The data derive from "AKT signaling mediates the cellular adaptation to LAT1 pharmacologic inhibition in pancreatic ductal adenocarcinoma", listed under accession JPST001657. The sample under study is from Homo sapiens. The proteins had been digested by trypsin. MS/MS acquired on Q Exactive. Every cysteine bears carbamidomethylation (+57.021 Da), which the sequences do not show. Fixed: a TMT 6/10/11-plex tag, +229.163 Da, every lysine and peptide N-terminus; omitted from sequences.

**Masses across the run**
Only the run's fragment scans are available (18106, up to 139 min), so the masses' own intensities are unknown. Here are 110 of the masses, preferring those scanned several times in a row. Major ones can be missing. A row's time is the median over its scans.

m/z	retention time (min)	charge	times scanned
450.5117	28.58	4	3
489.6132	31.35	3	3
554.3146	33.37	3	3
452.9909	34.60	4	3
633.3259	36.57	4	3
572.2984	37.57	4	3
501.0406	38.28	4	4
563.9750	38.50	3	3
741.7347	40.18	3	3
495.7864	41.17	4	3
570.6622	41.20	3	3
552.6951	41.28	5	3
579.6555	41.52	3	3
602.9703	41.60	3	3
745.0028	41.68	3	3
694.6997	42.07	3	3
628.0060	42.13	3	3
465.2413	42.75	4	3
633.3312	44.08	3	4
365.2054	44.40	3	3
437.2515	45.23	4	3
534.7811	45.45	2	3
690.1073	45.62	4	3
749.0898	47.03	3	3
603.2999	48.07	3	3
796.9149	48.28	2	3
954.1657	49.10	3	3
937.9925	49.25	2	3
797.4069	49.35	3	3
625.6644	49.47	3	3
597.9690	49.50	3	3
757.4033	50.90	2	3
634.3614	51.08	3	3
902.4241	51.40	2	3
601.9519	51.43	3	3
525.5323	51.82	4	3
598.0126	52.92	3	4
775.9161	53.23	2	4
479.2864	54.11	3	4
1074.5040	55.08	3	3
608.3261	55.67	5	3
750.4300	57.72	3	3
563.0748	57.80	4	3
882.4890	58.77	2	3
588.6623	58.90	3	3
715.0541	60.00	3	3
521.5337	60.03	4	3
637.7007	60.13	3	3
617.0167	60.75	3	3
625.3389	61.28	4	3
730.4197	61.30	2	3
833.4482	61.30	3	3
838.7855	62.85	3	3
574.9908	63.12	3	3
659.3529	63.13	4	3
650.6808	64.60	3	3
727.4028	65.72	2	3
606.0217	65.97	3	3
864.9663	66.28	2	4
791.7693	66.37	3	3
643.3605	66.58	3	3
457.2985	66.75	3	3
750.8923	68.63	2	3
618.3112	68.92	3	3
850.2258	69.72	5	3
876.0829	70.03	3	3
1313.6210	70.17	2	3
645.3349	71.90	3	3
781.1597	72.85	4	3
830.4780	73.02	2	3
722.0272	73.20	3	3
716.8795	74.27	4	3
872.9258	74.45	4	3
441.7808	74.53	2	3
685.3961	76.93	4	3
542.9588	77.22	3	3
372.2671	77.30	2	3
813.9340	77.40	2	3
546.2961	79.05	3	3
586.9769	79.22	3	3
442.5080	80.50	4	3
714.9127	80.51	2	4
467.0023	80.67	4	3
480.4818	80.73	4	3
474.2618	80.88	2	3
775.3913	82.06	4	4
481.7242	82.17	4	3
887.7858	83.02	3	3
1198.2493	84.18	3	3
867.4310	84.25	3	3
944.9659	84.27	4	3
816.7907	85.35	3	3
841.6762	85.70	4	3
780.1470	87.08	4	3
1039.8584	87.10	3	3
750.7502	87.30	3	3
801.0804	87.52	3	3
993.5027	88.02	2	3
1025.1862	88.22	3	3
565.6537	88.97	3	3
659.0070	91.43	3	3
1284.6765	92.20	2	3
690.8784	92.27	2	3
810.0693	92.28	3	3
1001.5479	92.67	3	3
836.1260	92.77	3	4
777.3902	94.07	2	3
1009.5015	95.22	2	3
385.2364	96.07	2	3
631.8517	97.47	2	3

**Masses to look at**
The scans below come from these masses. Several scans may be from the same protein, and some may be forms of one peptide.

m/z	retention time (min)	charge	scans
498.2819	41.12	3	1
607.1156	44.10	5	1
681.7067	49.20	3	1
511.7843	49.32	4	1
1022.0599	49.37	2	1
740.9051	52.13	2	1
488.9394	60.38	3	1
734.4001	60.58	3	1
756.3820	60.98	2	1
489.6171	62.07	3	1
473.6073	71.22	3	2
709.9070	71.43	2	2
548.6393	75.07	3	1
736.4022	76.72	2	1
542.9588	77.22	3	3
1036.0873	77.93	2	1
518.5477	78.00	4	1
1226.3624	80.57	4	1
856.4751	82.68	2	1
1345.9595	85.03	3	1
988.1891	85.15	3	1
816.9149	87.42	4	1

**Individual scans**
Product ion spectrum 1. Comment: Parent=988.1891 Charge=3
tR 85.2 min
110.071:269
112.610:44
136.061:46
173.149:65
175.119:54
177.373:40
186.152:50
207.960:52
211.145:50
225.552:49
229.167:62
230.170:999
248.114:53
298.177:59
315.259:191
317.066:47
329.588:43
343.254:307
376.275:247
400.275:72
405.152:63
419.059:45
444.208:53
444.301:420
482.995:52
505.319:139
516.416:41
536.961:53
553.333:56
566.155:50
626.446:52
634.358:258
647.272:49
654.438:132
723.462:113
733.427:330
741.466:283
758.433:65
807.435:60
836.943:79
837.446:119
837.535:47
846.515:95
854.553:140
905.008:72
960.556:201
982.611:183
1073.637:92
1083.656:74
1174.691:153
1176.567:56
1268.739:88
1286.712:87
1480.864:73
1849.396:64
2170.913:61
Candidates:
  ITPLSLQTQGSS[Phospho]HETLNIVEEK | toss-up
  ITPLSLQTQGS[Phospho]SHETLNIVEEK | toss-up
The doubt is over which residue is modified.
Identified fragments for the first candidate:
110.071 → H immonium
211.145 → int PL
230.170 → whole tag
298.177 → int PLS
315.259 → a_1
343.254 → b_1
376.275 → y_1
444.301 → b_2
505.319 → y_2
626.446 → a_4
634.358 → y_3
654.438 → b_4
723.462 → b_5-18
733.427 → y_4
741.466 → b_5
846.515 → y_5
854.553 → b_6
960.556 → y_6
982.611 → b_7
1073.637 → y_7
1083.656 → b_8
1174.691 → y_8
1268.739 → b_10
1286.712 → y_9-17

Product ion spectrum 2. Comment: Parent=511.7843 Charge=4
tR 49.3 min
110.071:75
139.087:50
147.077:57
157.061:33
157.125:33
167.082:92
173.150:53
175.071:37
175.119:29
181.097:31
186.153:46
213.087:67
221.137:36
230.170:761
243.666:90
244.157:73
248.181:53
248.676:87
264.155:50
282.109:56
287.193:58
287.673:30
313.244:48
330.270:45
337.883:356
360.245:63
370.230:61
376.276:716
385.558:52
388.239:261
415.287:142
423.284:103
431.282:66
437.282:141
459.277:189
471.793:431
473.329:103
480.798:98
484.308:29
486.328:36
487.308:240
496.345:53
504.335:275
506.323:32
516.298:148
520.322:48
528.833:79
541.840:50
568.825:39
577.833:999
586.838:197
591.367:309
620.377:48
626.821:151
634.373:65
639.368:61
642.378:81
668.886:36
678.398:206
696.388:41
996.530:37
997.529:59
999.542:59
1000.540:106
Candidates:
  GTAGKS[Phospho]PDLSSQK isolated at M+1 | near certain
Identified fragments:
147.077 → int SS-28
157.061 → int SS-18
175.071 → int SS
213.087 → int PD
230.170 → whole tag
244.157 → y_2-17^2
287.193 → b_1
287.673 → y_3-17^2
360.245 → a_2
370.230 → b_2-18
376.276 → y_1
388.239 → b_2
415.287 → int GK
431.282 → a_3
437.282 → b_5^2
459.277 → b_3
471.793 → b_6-98^2
487.308 → y_2-17
504.335 → y_2
516.298 → b_4
520.322 → b_7-98^2
577.833 → b_8-98^2
591.367 → y_3
626.821 → b_8^2
634.373 → b_9-98^2
678.398 → y_4

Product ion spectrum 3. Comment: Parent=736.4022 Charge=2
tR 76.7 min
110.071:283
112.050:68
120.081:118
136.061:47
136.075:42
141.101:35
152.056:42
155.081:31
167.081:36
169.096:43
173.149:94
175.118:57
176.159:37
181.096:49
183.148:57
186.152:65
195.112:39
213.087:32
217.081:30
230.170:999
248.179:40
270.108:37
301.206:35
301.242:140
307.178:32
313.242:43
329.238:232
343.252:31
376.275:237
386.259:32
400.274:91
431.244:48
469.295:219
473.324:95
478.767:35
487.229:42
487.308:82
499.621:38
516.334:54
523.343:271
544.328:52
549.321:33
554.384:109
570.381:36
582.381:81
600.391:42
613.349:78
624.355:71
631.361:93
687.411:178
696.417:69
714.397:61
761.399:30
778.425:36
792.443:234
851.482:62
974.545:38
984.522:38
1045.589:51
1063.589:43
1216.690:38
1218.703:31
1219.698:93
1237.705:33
Candidates:
  VAS[Phospho]LPGDFK | near certain
Identified fragments:
120.081 → F immonium
230.170 → whole tag
270.108 → int PGD
301.242 → a_1
329.238 → b_1
376.275 → y_1
400.274 → b_2
469.295 → b_3-98
523.343 → y_2
582.381 → b_4-98
687.411 → precursor-98^2
792.443 → y_5
851.482 → b_7-98
974.545 → y_7-98
1045.589 → y_8-98

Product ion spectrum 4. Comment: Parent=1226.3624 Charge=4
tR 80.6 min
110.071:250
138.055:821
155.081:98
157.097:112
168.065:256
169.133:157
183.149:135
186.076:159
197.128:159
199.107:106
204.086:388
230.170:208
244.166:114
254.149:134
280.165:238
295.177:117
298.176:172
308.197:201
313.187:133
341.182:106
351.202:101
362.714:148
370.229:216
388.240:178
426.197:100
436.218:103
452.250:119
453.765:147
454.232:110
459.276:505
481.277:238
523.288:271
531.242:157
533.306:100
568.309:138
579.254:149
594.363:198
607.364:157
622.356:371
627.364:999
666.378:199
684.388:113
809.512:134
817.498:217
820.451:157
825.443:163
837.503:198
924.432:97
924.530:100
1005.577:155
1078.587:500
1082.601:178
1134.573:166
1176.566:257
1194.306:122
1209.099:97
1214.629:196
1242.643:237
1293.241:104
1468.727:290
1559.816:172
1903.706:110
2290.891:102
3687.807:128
Candidates: unidentified

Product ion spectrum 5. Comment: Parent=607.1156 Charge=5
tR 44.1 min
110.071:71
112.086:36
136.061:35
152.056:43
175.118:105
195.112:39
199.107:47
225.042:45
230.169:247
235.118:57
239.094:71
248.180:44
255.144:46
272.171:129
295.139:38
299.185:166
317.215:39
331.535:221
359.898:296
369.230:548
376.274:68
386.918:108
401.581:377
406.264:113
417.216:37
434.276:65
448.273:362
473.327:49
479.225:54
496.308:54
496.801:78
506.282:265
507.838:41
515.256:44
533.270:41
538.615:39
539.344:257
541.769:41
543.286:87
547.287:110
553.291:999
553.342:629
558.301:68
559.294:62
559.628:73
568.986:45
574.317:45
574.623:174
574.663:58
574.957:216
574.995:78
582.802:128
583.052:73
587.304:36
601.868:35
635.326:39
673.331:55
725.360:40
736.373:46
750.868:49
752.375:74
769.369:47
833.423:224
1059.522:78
Candidates:
  RRPGAQPLPPPPPSQS[Phospho]PEPTEPHPR | likely
  RRPGAQPLPPPPPS[Phospho]QSPEPTEPHPR | long shot
The doubt is over which residue is modified.
Identified fragments for the first candidate:
110.071 → H immonium
112.086 → R-17 immonium
175.118 → y_1
195.112 → int PP
199.107 → int PT
230.169 → whole tag
235.118 → int PH
255.144 → y_2-17
272.171 → y_2
299.185 → b_6^3
331.535 → b_7^3
369.230 → b_8^3
401.581 → b_9^3
417.216 → y_7^2
448.273 → b_6^2
496.801 → b_7^2
506.282 → y_4
553.342 → b_8^2
601.868 → b_9^2
635.326 → y_5
736.373 → y_6
769.369 → y_14-98^2
833.423 → y_7
1059.522 → y_9

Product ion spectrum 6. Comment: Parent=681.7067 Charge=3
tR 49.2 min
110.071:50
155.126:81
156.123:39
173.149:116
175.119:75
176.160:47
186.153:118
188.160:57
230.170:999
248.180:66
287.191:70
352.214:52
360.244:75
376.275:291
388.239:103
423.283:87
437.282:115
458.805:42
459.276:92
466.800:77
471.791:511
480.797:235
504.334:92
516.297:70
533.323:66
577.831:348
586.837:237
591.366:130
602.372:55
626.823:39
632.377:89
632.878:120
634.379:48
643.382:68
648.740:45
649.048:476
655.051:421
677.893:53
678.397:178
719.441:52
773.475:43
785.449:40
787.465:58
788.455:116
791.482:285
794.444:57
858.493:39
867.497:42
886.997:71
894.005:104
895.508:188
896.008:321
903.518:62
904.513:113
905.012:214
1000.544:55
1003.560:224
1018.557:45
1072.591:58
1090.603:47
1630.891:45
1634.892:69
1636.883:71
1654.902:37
Candidates:
  GTAGKS[Phospho]PDLSSQK | near certain
Identified fragments:
230.170 → whole tag
287.191 → b_1
360.244 → a_2
376.275 → y_1
388.239 → b_2
437.282 → b_5^2
459.276 → b_3
471.791 → b_6-98^2
504.334 → y_2
516.297 → b_4
577.831 → b_8-98^2
591.366 → y_3
626.823 → b_8^2
634.379 → b_9-98^2
649.048 → precursor-98^3
677.893 → b_10-98^2
678.397 → y_4
773.475 → y_5-18
791.482 → y_5
1003.560 → y_7
1072.591 → y_8-98

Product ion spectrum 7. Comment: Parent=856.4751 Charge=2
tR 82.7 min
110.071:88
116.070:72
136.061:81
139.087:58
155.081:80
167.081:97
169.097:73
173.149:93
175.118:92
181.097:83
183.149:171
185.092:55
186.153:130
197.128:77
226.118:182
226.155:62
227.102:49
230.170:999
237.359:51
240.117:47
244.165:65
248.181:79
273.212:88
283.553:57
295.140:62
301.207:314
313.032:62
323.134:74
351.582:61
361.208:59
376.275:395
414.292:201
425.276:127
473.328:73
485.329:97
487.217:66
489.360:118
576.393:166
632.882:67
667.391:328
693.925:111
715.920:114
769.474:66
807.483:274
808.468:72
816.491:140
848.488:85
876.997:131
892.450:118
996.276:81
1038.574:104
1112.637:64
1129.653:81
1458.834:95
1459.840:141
Candidates:
  ALAS[Phospho]QLQDSLK | near certain
Identified fragments:
230.170 → whole tag
273.212 → a_1
301.207 → b_1
376.275 → y_1
414.292 → b_2
485.329 → b_3
489.360 → y_2
576.393 → y_3
807.483 → precursor-98^2
1038.574 → b_8-98

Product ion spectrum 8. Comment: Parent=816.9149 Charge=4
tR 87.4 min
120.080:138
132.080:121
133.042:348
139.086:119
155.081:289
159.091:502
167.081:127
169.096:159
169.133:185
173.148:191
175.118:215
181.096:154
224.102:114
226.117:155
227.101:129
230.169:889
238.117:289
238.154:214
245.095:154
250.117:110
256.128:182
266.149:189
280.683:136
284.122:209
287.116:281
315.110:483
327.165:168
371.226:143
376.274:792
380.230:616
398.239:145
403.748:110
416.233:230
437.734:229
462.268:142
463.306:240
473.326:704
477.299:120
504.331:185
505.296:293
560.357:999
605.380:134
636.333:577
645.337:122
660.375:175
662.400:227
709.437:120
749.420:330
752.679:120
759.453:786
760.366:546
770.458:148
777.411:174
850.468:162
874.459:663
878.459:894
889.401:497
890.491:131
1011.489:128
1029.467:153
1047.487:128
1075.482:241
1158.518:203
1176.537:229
Candidates:
  ADTQDEWTPGTAVLTS[Phospho]PVLVPGCPSK | toss-up
  ADTQDEWTPGT[Phospho]AVLTSPVLVPGCPSK | long shot
  ADTQDEWTPGTAVLT[Phospho]SPVLVPGCPSK | long shot
  ADTQDEWT[Phospho]PGTAVLTSPVLVPGCPSK | long shot
The doubt is over which residue is modified.
Identified fragments for the first candidate:
133.042 → C(cam) immonium
159.091 → W immonium
230.169 → whole tag
238.117 → int TPG-18
256.128 → int TPG
280.683 → y_3^2
315.110 → int PGC
327.165 → int PGTA
376.274 → y_1
416.233 → b_2
437.734 → y_6^2
463.306 → y_2
560.357 → y_3
645.337 → b_4
760.366 → b_5
777.411 → y_5
874.459 → y_6
889.401 → b_6
1047.487 → a_7
1075.482 → b_7
1158.518 → b_8-18
1176.537 → b_8

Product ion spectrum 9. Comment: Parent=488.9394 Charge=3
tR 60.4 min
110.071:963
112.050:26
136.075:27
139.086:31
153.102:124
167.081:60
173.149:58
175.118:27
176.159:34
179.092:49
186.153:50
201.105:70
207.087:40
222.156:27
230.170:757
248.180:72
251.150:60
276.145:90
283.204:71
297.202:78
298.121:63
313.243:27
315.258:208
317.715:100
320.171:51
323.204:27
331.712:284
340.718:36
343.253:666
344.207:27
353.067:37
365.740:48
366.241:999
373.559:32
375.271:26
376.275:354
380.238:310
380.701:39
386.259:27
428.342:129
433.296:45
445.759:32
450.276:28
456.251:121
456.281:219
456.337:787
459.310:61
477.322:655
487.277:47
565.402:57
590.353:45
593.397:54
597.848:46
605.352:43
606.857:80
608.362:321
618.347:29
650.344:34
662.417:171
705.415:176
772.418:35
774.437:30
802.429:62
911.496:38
Candidates:
  LLHS[Phospho]PMTK | near certain
Identified fragments:
110.071 → H immonium
230.170 → whole tag
251.150 → int LH
297.202 → b_3^2
315.258 → a_1
331.712 → b_4-98^2
343.253 → b_1
344.207 → y_4-18^2
376.275 → y_1
380.238 → b_5-98^2
380.701 → b_4^2
428.342 → a_2
445.759 → b_6-98^2
456.251 → y_6-98^2
456.281 → precursor-98^3
456.337 → b_2
459.310 → y_2-18
477.322 → y_2
565.402 → a_3
590.353 → y_3-18
593.397 → b_3
608.362 → y_3
662.417 → b_4-98
705.415 → y_4
774.437 → y_5-98
911.496 → y_6-98

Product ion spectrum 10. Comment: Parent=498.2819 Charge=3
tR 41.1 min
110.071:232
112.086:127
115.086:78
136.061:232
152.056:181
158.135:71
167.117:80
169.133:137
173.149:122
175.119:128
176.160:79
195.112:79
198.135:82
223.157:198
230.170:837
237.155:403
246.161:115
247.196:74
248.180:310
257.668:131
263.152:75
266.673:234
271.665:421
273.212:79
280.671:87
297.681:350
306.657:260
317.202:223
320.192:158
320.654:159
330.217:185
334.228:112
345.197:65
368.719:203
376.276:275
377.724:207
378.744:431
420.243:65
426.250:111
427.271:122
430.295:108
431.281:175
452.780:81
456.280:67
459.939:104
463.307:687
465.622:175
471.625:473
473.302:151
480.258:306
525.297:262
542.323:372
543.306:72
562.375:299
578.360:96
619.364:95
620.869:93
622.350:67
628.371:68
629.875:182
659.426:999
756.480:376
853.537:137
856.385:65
Candidates:
  SRS[Phospho]PPPVSK | near certain
Identified fragments:
112.086 → R-17 immonium
167.117 → int PP-28
195.112 → int PP
230.170 → whole tag
237.155 → b_2^2
271.665 → b_3-98^2
317.202 → b_1
320.192 → b_4-98^2
320.654 → b_3^2
330.217 → y_4^2
368.719 → b_5-98^2
376.276 → y_1
378.744 → y_5^2
427.271 → y_6^2
456.280 → b_2-17
463.307 → y_2
465.622 → precursor-98^3
473.302 → b_2
542.323 → b_3-98
562.375 → y_3
659.426 → y_4
756.480 → y_5
853.537 → y_6

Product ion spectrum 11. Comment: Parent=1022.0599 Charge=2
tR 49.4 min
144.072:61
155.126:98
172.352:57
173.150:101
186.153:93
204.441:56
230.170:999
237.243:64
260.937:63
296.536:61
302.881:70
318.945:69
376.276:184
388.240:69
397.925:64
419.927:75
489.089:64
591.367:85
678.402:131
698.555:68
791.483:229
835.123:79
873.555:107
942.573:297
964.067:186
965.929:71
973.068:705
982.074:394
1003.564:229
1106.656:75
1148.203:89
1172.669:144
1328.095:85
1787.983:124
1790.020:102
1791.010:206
The same neutral mass as scan 6, in a different charge state and at about the same time. Recurring here: that scan's b_2, y_1, y_3, y_4, y_5 and y_7.
Candidates:
  GTAGKS[Phospho]PDLSSQK | near certain
Identified fragments:
230.170 → whole tag
376.276 → y_1
388.240 → b_2
591.367 → y_3
678.402 → y_4
791.483 → y_5
873.555 → b_5
942.573 → b_6-98
973.068 → precursor-98^2
1003.564 → y_7

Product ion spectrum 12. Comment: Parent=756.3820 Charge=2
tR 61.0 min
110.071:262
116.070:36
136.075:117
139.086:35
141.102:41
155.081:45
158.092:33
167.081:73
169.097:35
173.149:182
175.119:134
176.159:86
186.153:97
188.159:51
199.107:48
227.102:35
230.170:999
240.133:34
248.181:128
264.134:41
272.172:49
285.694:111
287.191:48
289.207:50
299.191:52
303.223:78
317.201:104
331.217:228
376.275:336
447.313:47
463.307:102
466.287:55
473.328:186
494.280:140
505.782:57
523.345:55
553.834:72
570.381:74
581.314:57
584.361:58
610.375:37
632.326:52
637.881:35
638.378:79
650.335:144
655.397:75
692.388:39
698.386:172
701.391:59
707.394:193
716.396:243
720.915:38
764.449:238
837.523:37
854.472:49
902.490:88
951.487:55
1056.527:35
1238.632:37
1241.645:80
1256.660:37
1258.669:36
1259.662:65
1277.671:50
Candidates:
  TYSS[Phospho]PGSFK | near certain
Identified fragments:
136.075 → Y immonium
230.170 → whole tag
303.223 → a_1
331.217 → b_1
376.275 → y_1
466.287 → a_2
494.280 → b_2
523.345 → y_2
581.314 → b_3
610.375 → y_3
650.335 → b_4-98
707.394 → precursor-98^2
764.449 → y_5

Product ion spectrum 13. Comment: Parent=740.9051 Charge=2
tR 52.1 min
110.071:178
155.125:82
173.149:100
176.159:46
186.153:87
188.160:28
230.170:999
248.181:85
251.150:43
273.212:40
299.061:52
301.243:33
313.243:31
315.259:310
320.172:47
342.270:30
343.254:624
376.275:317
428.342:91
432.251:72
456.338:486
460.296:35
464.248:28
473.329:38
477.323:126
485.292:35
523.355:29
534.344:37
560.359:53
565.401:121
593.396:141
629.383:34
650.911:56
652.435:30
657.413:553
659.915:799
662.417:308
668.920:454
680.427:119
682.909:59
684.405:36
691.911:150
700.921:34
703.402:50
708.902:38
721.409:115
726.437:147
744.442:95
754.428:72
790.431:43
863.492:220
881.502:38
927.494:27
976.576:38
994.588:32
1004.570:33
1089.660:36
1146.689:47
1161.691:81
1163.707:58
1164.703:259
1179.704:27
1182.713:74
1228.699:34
Against scan 9, the neutral mass is about 16.00 Da heavier. The peaks in common include scan 9's b_1, b_2, b_3, y_1 and y_2. Moved by the same mass: that scan's y_4 to 721.409.
Candidates:
  LLHS[Phospho]PM[Oxidation]TK | near certain
Identified fragments:
110.071 → H immonium
230.170 → whole tag
315.259 → a_1
343.254 → b_1
376.275 → y_1
428.342 → a_2
456.338 → b_2
460.296 → y_2-17
464.248 → y_6-98^2
477.323 → y_2
560.359 → y_3-64
565.401 → a_3
593.396 → b_3
657.413 → y_4-64
662.417 → b_4-98
691.911 → precursor-98^2
703.402 → y_4-18
708.902 → precursor-64^2
721.409 → y_4
790.431 → y_5-98
927.494 → y_6-98

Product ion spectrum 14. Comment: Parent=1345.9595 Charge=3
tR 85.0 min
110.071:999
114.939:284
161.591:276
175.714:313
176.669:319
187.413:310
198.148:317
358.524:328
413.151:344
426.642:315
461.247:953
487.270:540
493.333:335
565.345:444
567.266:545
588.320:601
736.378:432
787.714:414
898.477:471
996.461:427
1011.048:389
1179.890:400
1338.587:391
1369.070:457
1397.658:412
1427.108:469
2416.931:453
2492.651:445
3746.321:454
Candidates:
  STST[Phospho]PNVHM[Oxidation]VSTTAPMDSNLIQLTGQSFSTDAAGSR isolated at M+1 | long shot
  STS[Phospho]TPNVHM[Oxidation]VSTTAPMDSNLIQLTGQSFSTDAAGSR isolated at M+1 | long shot
  S[Phospho]TSTPNVHM[Oxidation]VSTTAPMDSNLIQLTGQSFSTDAAGSR isolated at M+1 | long shot
  S[Phospho]TSTPNVHMVSTTAPM[Oxidation]DSNLIQLTGQSFSTDAAGSR isolated at M+1 | long shot
The doubt is over which residue is modified.
Identified fragments for the first candidate:
110.071 → H immonium
461.247 → y_5
487.270 → b_3-18
567.266 → b_8^2
588.320 → b_4-98
898.477 → b_7-98
996.461 → b_7
1397.658 → y_14

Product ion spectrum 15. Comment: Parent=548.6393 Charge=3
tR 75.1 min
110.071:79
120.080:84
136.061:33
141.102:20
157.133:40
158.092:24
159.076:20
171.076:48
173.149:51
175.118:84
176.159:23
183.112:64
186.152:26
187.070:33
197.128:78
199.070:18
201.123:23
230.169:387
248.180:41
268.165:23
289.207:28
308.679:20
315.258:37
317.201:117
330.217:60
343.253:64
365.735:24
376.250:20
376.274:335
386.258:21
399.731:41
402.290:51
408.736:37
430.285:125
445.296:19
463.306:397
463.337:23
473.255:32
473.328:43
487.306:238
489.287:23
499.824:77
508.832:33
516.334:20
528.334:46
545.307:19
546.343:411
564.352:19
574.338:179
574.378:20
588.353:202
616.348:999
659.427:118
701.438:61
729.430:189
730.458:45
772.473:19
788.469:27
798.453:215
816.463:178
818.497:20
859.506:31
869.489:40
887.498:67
Candidates:
  SLGEISALT[Phospho]SK | near certain
Identified fragments:
159.076 → int SA
183.112 → int IS-18
187.070 → int GE
201.123 → int IS
230.169 → whole tag
289.207 → a_1
317.201 → b_1
330.217 → y_4-98^2
365.735 → y_5-98^2
376.274 → y_1
402.290 → a_2
430.285 → b_2
445.296 → y_2-18
463.306 → y_2
487.306 → b_3
546.343 → y_3-98
588.353 → a_4
616.348 → b_4
659.427 → y_4-98
701.438 → a_5
729.430 → b_5
730.458 → y_5-98
788.469 → a_6
798.453 → b_6-18
816.463 → b_6
859.506 → a_7
869.489 → b_7-18
887.498 → b_7

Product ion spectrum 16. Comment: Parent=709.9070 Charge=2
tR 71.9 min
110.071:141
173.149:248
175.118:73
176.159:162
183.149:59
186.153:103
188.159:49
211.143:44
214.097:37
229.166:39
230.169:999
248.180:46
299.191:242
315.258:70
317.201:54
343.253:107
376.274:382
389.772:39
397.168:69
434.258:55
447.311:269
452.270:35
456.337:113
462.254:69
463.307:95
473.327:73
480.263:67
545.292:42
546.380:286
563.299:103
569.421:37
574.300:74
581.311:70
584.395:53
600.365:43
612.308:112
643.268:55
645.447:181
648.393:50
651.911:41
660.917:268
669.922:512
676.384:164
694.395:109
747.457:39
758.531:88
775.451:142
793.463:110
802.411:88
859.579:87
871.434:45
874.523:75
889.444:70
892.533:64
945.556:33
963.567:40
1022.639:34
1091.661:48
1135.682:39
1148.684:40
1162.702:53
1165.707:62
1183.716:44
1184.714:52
Candidates:
  S[Phospho]YTLVVAK | near certain
Identified fragments:
230.169 → whole tag
376.274 → y_1
397.168 → b_1
447.311 → y_2
462.254 → b_2-98
546.380 → y_3
563.299 → b_3-98
643.268 → b_3-18
645.447 → y_4
660.917 → precursor-98^2
676.384 → b_4-98
758.531 → y_5
775.451 → b_5-98
859.579 → y_6
874.523 → b_6-98
945.556 → b_7-98
1022.639 → y_7

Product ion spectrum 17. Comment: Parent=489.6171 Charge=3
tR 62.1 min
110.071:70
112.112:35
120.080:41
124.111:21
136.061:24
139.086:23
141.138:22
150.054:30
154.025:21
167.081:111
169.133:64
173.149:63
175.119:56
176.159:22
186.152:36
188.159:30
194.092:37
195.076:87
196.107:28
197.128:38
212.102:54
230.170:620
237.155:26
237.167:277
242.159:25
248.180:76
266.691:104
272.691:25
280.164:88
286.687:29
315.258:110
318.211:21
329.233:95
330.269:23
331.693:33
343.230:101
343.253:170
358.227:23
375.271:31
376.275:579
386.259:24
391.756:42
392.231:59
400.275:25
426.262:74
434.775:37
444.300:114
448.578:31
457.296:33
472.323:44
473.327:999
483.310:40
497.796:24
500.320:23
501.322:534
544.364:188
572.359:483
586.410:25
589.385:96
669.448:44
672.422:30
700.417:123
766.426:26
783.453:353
Candidates:
  ITGAQT[Phospho]LPK | near certain
Identified fragments:
230.170 → whole tag
237.167 → y_2^2
315.258 → a_1
343.253 → b_1
376.275 → y_1
434.775 → y_6-98^2
444.300 → b_2
473.327 → y_2
483.310 → b_3-18
501.322 → b_3
544.364 → a_4
572.359 → b_4
586.410 → y_3
669.448 → y_4-98
672.422 → a_5
700.417 → b_5
783.453 → b_6-98

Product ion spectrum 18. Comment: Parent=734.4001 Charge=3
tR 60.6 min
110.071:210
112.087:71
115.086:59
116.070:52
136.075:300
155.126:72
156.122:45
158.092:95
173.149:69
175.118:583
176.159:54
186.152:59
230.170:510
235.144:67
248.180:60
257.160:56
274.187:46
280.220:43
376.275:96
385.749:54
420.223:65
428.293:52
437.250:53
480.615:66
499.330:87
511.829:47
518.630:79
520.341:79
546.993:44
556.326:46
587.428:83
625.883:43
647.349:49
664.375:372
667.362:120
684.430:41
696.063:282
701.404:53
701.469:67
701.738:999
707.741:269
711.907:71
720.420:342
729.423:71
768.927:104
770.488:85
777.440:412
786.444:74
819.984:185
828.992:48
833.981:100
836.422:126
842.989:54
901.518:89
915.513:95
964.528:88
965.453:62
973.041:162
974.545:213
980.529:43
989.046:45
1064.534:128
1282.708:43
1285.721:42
Candidates:
  KNS[Phospho]LRVEGDNIYVR | near certain
Identified fragments:
112.087 → R-17 immonium
136.075 → Y immonium
158.092 → y_1-17
175.118 → y_1
230.170 → whole tag
257.160 → y_2-17
274.187 → y_2
385.749 → b_3-98^2
420.223 → y_3-17
437.250 → y_3
520.341 → b_5-98^2
587.428 → b_1
647.349 → y_5-17
664.375 → y_5
667.362 → y_11^2
701.469 → b_2
701.738 → precursor-98^3
720.420 → b_9-98^2
770.488 → b_3-98
777.440 → b_10-98^2
833.981 → b_11-98^2
836.422 → y_7
915.513 → b_12-98^2
964.528 → b_4-17
1064.534 → y_9

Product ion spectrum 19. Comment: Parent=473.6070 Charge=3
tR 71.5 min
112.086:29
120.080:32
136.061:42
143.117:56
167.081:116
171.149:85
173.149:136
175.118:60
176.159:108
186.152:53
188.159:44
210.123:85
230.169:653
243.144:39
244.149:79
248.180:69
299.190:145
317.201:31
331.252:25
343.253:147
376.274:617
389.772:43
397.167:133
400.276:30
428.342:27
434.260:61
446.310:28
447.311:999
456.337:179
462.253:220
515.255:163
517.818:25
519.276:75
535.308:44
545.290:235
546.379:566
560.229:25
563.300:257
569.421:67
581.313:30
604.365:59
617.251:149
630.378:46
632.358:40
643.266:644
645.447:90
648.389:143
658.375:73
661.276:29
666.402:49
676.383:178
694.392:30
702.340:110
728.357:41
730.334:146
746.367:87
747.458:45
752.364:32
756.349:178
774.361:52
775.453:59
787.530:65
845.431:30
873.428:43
The same neutral mass as scan 16, in a different charge state and at about the same time. Recurring here: that scan's b_1, y_1, y_2, y_3 and y_4.
Candidates:
  S[Phospho]YTLVVAK | near certain
Identified fragments:
230.169 → whole tag
376.274 → y_1
397.167 → b_1
447.311 → y_2
462.253 → b_2-98
546.379 → y_3
560.229 → b_2
563.300 → b_3-98
643.266 → b_3-18
645.447 → y_4
661.276 → b_3
676.383 → b_4-98
746.367 → a_4
756.349 → b_4-18
774.361 → b_4
775.453 → b_5-98
845.431 → a_5
873.428 → b_5

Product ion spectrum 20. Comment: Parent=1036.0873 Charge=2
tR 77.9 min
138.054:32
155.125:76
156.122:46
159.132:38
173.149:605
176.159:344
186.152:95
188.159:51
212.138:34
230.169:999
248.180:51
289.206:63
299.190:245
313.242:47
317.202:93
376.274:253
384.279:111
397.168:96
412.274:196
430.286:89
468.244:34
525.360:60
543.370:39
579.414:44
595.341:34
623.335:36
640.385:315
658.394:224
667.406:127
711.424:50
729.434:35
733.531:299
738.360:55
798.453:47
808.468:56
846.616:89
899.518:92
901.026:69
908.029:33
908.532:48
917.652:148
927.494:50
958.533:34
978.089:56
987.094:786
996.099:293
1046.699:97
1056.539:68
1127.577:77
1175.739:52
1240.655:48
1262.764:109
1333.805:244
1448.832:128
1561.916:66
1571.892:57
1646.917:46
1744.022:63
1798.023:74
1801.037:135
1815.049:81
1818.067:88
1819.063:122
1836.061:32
Candidates:
  S[Phospho]LLDASEEAIKK | near certain
Identified fragments:
230.169 → whole tag
376.274 → y_1
397.168 → b_1
412.274 → b_2-98
525.360 → b_3-98
595.341 → a_3
623.335 → b_3
640.385 → b_4-98
667.406 → y_8^2
711.424 → b_5-98
733.531 → y_2
738.360 → b_4
798.453 → b_6-98
846.616 → y_3
917.652 → y_4
927.494 → b_7-98
987.094 → precursor-98^2
1046.699 → y_5
1056.539 → b_8-98
1127.577 → b_9-98
1175.739 → y_6
1240.655 → b_10-98
1262.764 → y_7
1333.805 → y_8
1448.832 → y_9
1561.916 → y_10

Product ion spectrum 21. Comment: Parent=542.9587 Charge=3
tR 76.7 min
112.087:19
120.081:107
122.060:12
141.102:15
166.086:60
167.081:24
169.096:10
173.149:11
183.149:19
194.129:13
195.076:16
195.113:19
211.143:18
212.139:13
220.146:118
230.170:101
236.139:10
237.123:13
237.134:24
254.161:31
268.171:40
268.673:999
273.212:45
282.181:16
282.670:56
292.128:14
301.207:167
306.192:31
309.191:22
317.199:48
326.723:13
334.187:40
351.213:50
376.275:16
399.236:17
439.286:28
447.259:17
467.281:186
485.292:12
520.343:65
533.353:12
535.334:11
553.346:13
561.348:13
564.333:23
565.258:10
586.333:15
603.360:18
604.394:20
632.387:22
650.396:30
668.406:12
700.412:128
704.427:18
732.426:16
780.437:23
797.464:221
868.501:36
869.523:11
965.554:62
Candidates: no reliable match

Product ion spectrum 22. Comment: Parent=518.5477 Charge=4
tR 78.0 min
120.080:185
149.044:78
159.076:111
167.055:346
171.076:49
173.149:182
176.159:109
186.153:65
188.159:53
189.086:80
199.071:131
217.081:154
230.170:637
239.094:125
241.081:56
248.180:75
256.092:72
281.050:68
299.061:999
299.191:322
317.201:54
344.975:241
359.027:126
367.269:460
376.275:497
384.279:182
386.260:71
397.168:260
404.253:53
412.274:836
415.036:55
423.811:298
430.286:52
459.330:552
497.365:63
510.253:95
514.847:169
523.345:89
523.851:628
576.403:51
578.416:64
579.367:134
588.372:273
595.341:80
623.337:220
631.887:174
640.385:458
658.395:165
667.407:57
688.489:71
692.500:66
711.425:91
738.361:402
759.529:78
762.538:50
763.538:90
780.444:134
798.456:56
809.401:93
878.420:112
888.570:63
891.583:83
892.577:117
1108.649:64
The same neutral mass as scan 20, at another charge and at about the same time. Shared peaks include that scan's b_1, b_3, b_4, y_1 and y_8^2.
Candidates:
  S[Phospho]LLDASEEAIKK | near certain
Identified fragments:
159.076 → int AS
189.086 → int SE-28
199.071 → int SE-18
217.081 → int SE
230.170 → whole tag
367.269 → y_2^2
376.275 → y_1
397.168 → b_1
412.274 → b_2-98
423.811 → y_3^2
459.330 → y_4^2
510.253 → b_2
514.847 → y_5-18^2
523.851 → y_5^2
579.367 → y_6-18^2
588.372 → y_6^2
595.341 → a_3
623.337 → b_3
631.887 → y_7^2
640.385 → b_4-98
658.395 → y_8-18^2
667.407 → y_8^2
711.425 → b_5-98
738.361 → b_4
798.456 → b_6-98
809.401 → b_5
878.420 → b_6-18

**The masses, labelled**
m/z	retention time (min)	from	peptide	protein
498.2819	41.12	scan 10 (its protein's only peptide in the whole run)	SRS[Phospho]PPPVSK	SRSF2 (rests on one peptide)
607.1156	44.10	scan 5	RRPGAQPLPPPPPSQS[Phospho]PEPTEPHPR (site uncertain)	MBD1
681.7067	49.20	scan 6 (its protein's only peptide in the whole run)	GTAGKS[Phospho]PDLSSQK	PIKFYVE (rests on one peptide)
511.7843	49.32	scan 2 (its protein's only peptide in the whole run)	GTAGKS[Phospho]PDLSSQK isolated at M+1	PIKFYVE (rests on one peptide)
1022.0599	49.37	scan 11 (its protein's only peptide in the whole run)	GTAGKS[Phospho]PDLSSQK	PIKFYVE (rests on one peptide)
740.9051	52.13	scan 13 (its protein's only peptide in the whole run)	LLHS[Phospho]PM[Oxidation]TK	GNL3L (rests on one peptide)
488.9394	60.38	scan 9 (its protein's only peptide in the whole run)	LLHS[Phospho]PMTK	GNL3L (rests on one peptide)
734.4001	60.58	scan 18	KNS[Phospho]LRVEGDNIYVR	EPB41L2
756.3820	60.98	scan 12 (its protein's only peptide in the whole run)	TYSS[Phospho]PGSFK	ZCCHC7 (rests on one peptide)
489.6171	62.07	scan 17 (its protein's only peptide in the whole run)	ITGAQT[Phospho]LPK	LRRC8D (rests on one peptide)
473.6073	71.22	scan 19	S[Phospho]YTLVVAK	EPB41L2
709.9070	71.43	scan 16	S[Phospho]YTLVVAK	EPB41L2
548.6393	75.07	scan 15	SLGEISALT[Phospho]SK	VCL
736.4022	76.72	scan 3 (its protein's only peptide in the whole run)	VAS[Phospho]LPGDFK	RAI1 (rests on one peptide)
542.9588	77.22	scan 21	unknown	-
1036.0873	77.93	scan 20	S[Phospho]LLDASEEAIKK	VCL
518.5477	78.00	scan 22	S[Phospho]LLDASEEAIKK	VCL
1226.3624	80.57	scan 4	unknown	-
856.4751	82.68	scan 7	ALAS[Phospho]QLQDSLK	VCL
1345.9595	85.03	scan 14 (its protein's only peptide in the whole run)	STST[Phospho]PNVHM[Oxidation]VSTTAPMDSNLIQLTGQSFSTDAAGSR isolated at M+1 (only a guess)	ARAF, if the peptide is right (rests on one peptide)
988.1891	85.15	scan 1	ITPLSLQTQGSS[Phospho]HETLNIVEEK (site uncertain)	EPB41L2
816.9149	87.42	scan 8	ADTQDEWTPGTAVLTS[Phospho]PVLVPGCPSK (site uncertain)	MBD1

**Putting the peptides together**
- Scans 1, 16, 18 and 19: 3 peptides of Band 4.1-like protein 2 (EPB41L2, O43491). These scans cover residues 87-94, 612-625 and 672-693 of its 1005 residues.
- Scans 5 and 8: 2 peptides of Methyl-CpG-binding domain protein 1 (MBD1, Q9UIS9). These scans cover residues 282-306 and 503-528 of its 605 residues.
- Scans 7, 15, 20 and 22: 3 peptides of Vinculin (VCL, P18206). These scans cover residues 434-444, 571-581 and 721-732 of its 1134 residues.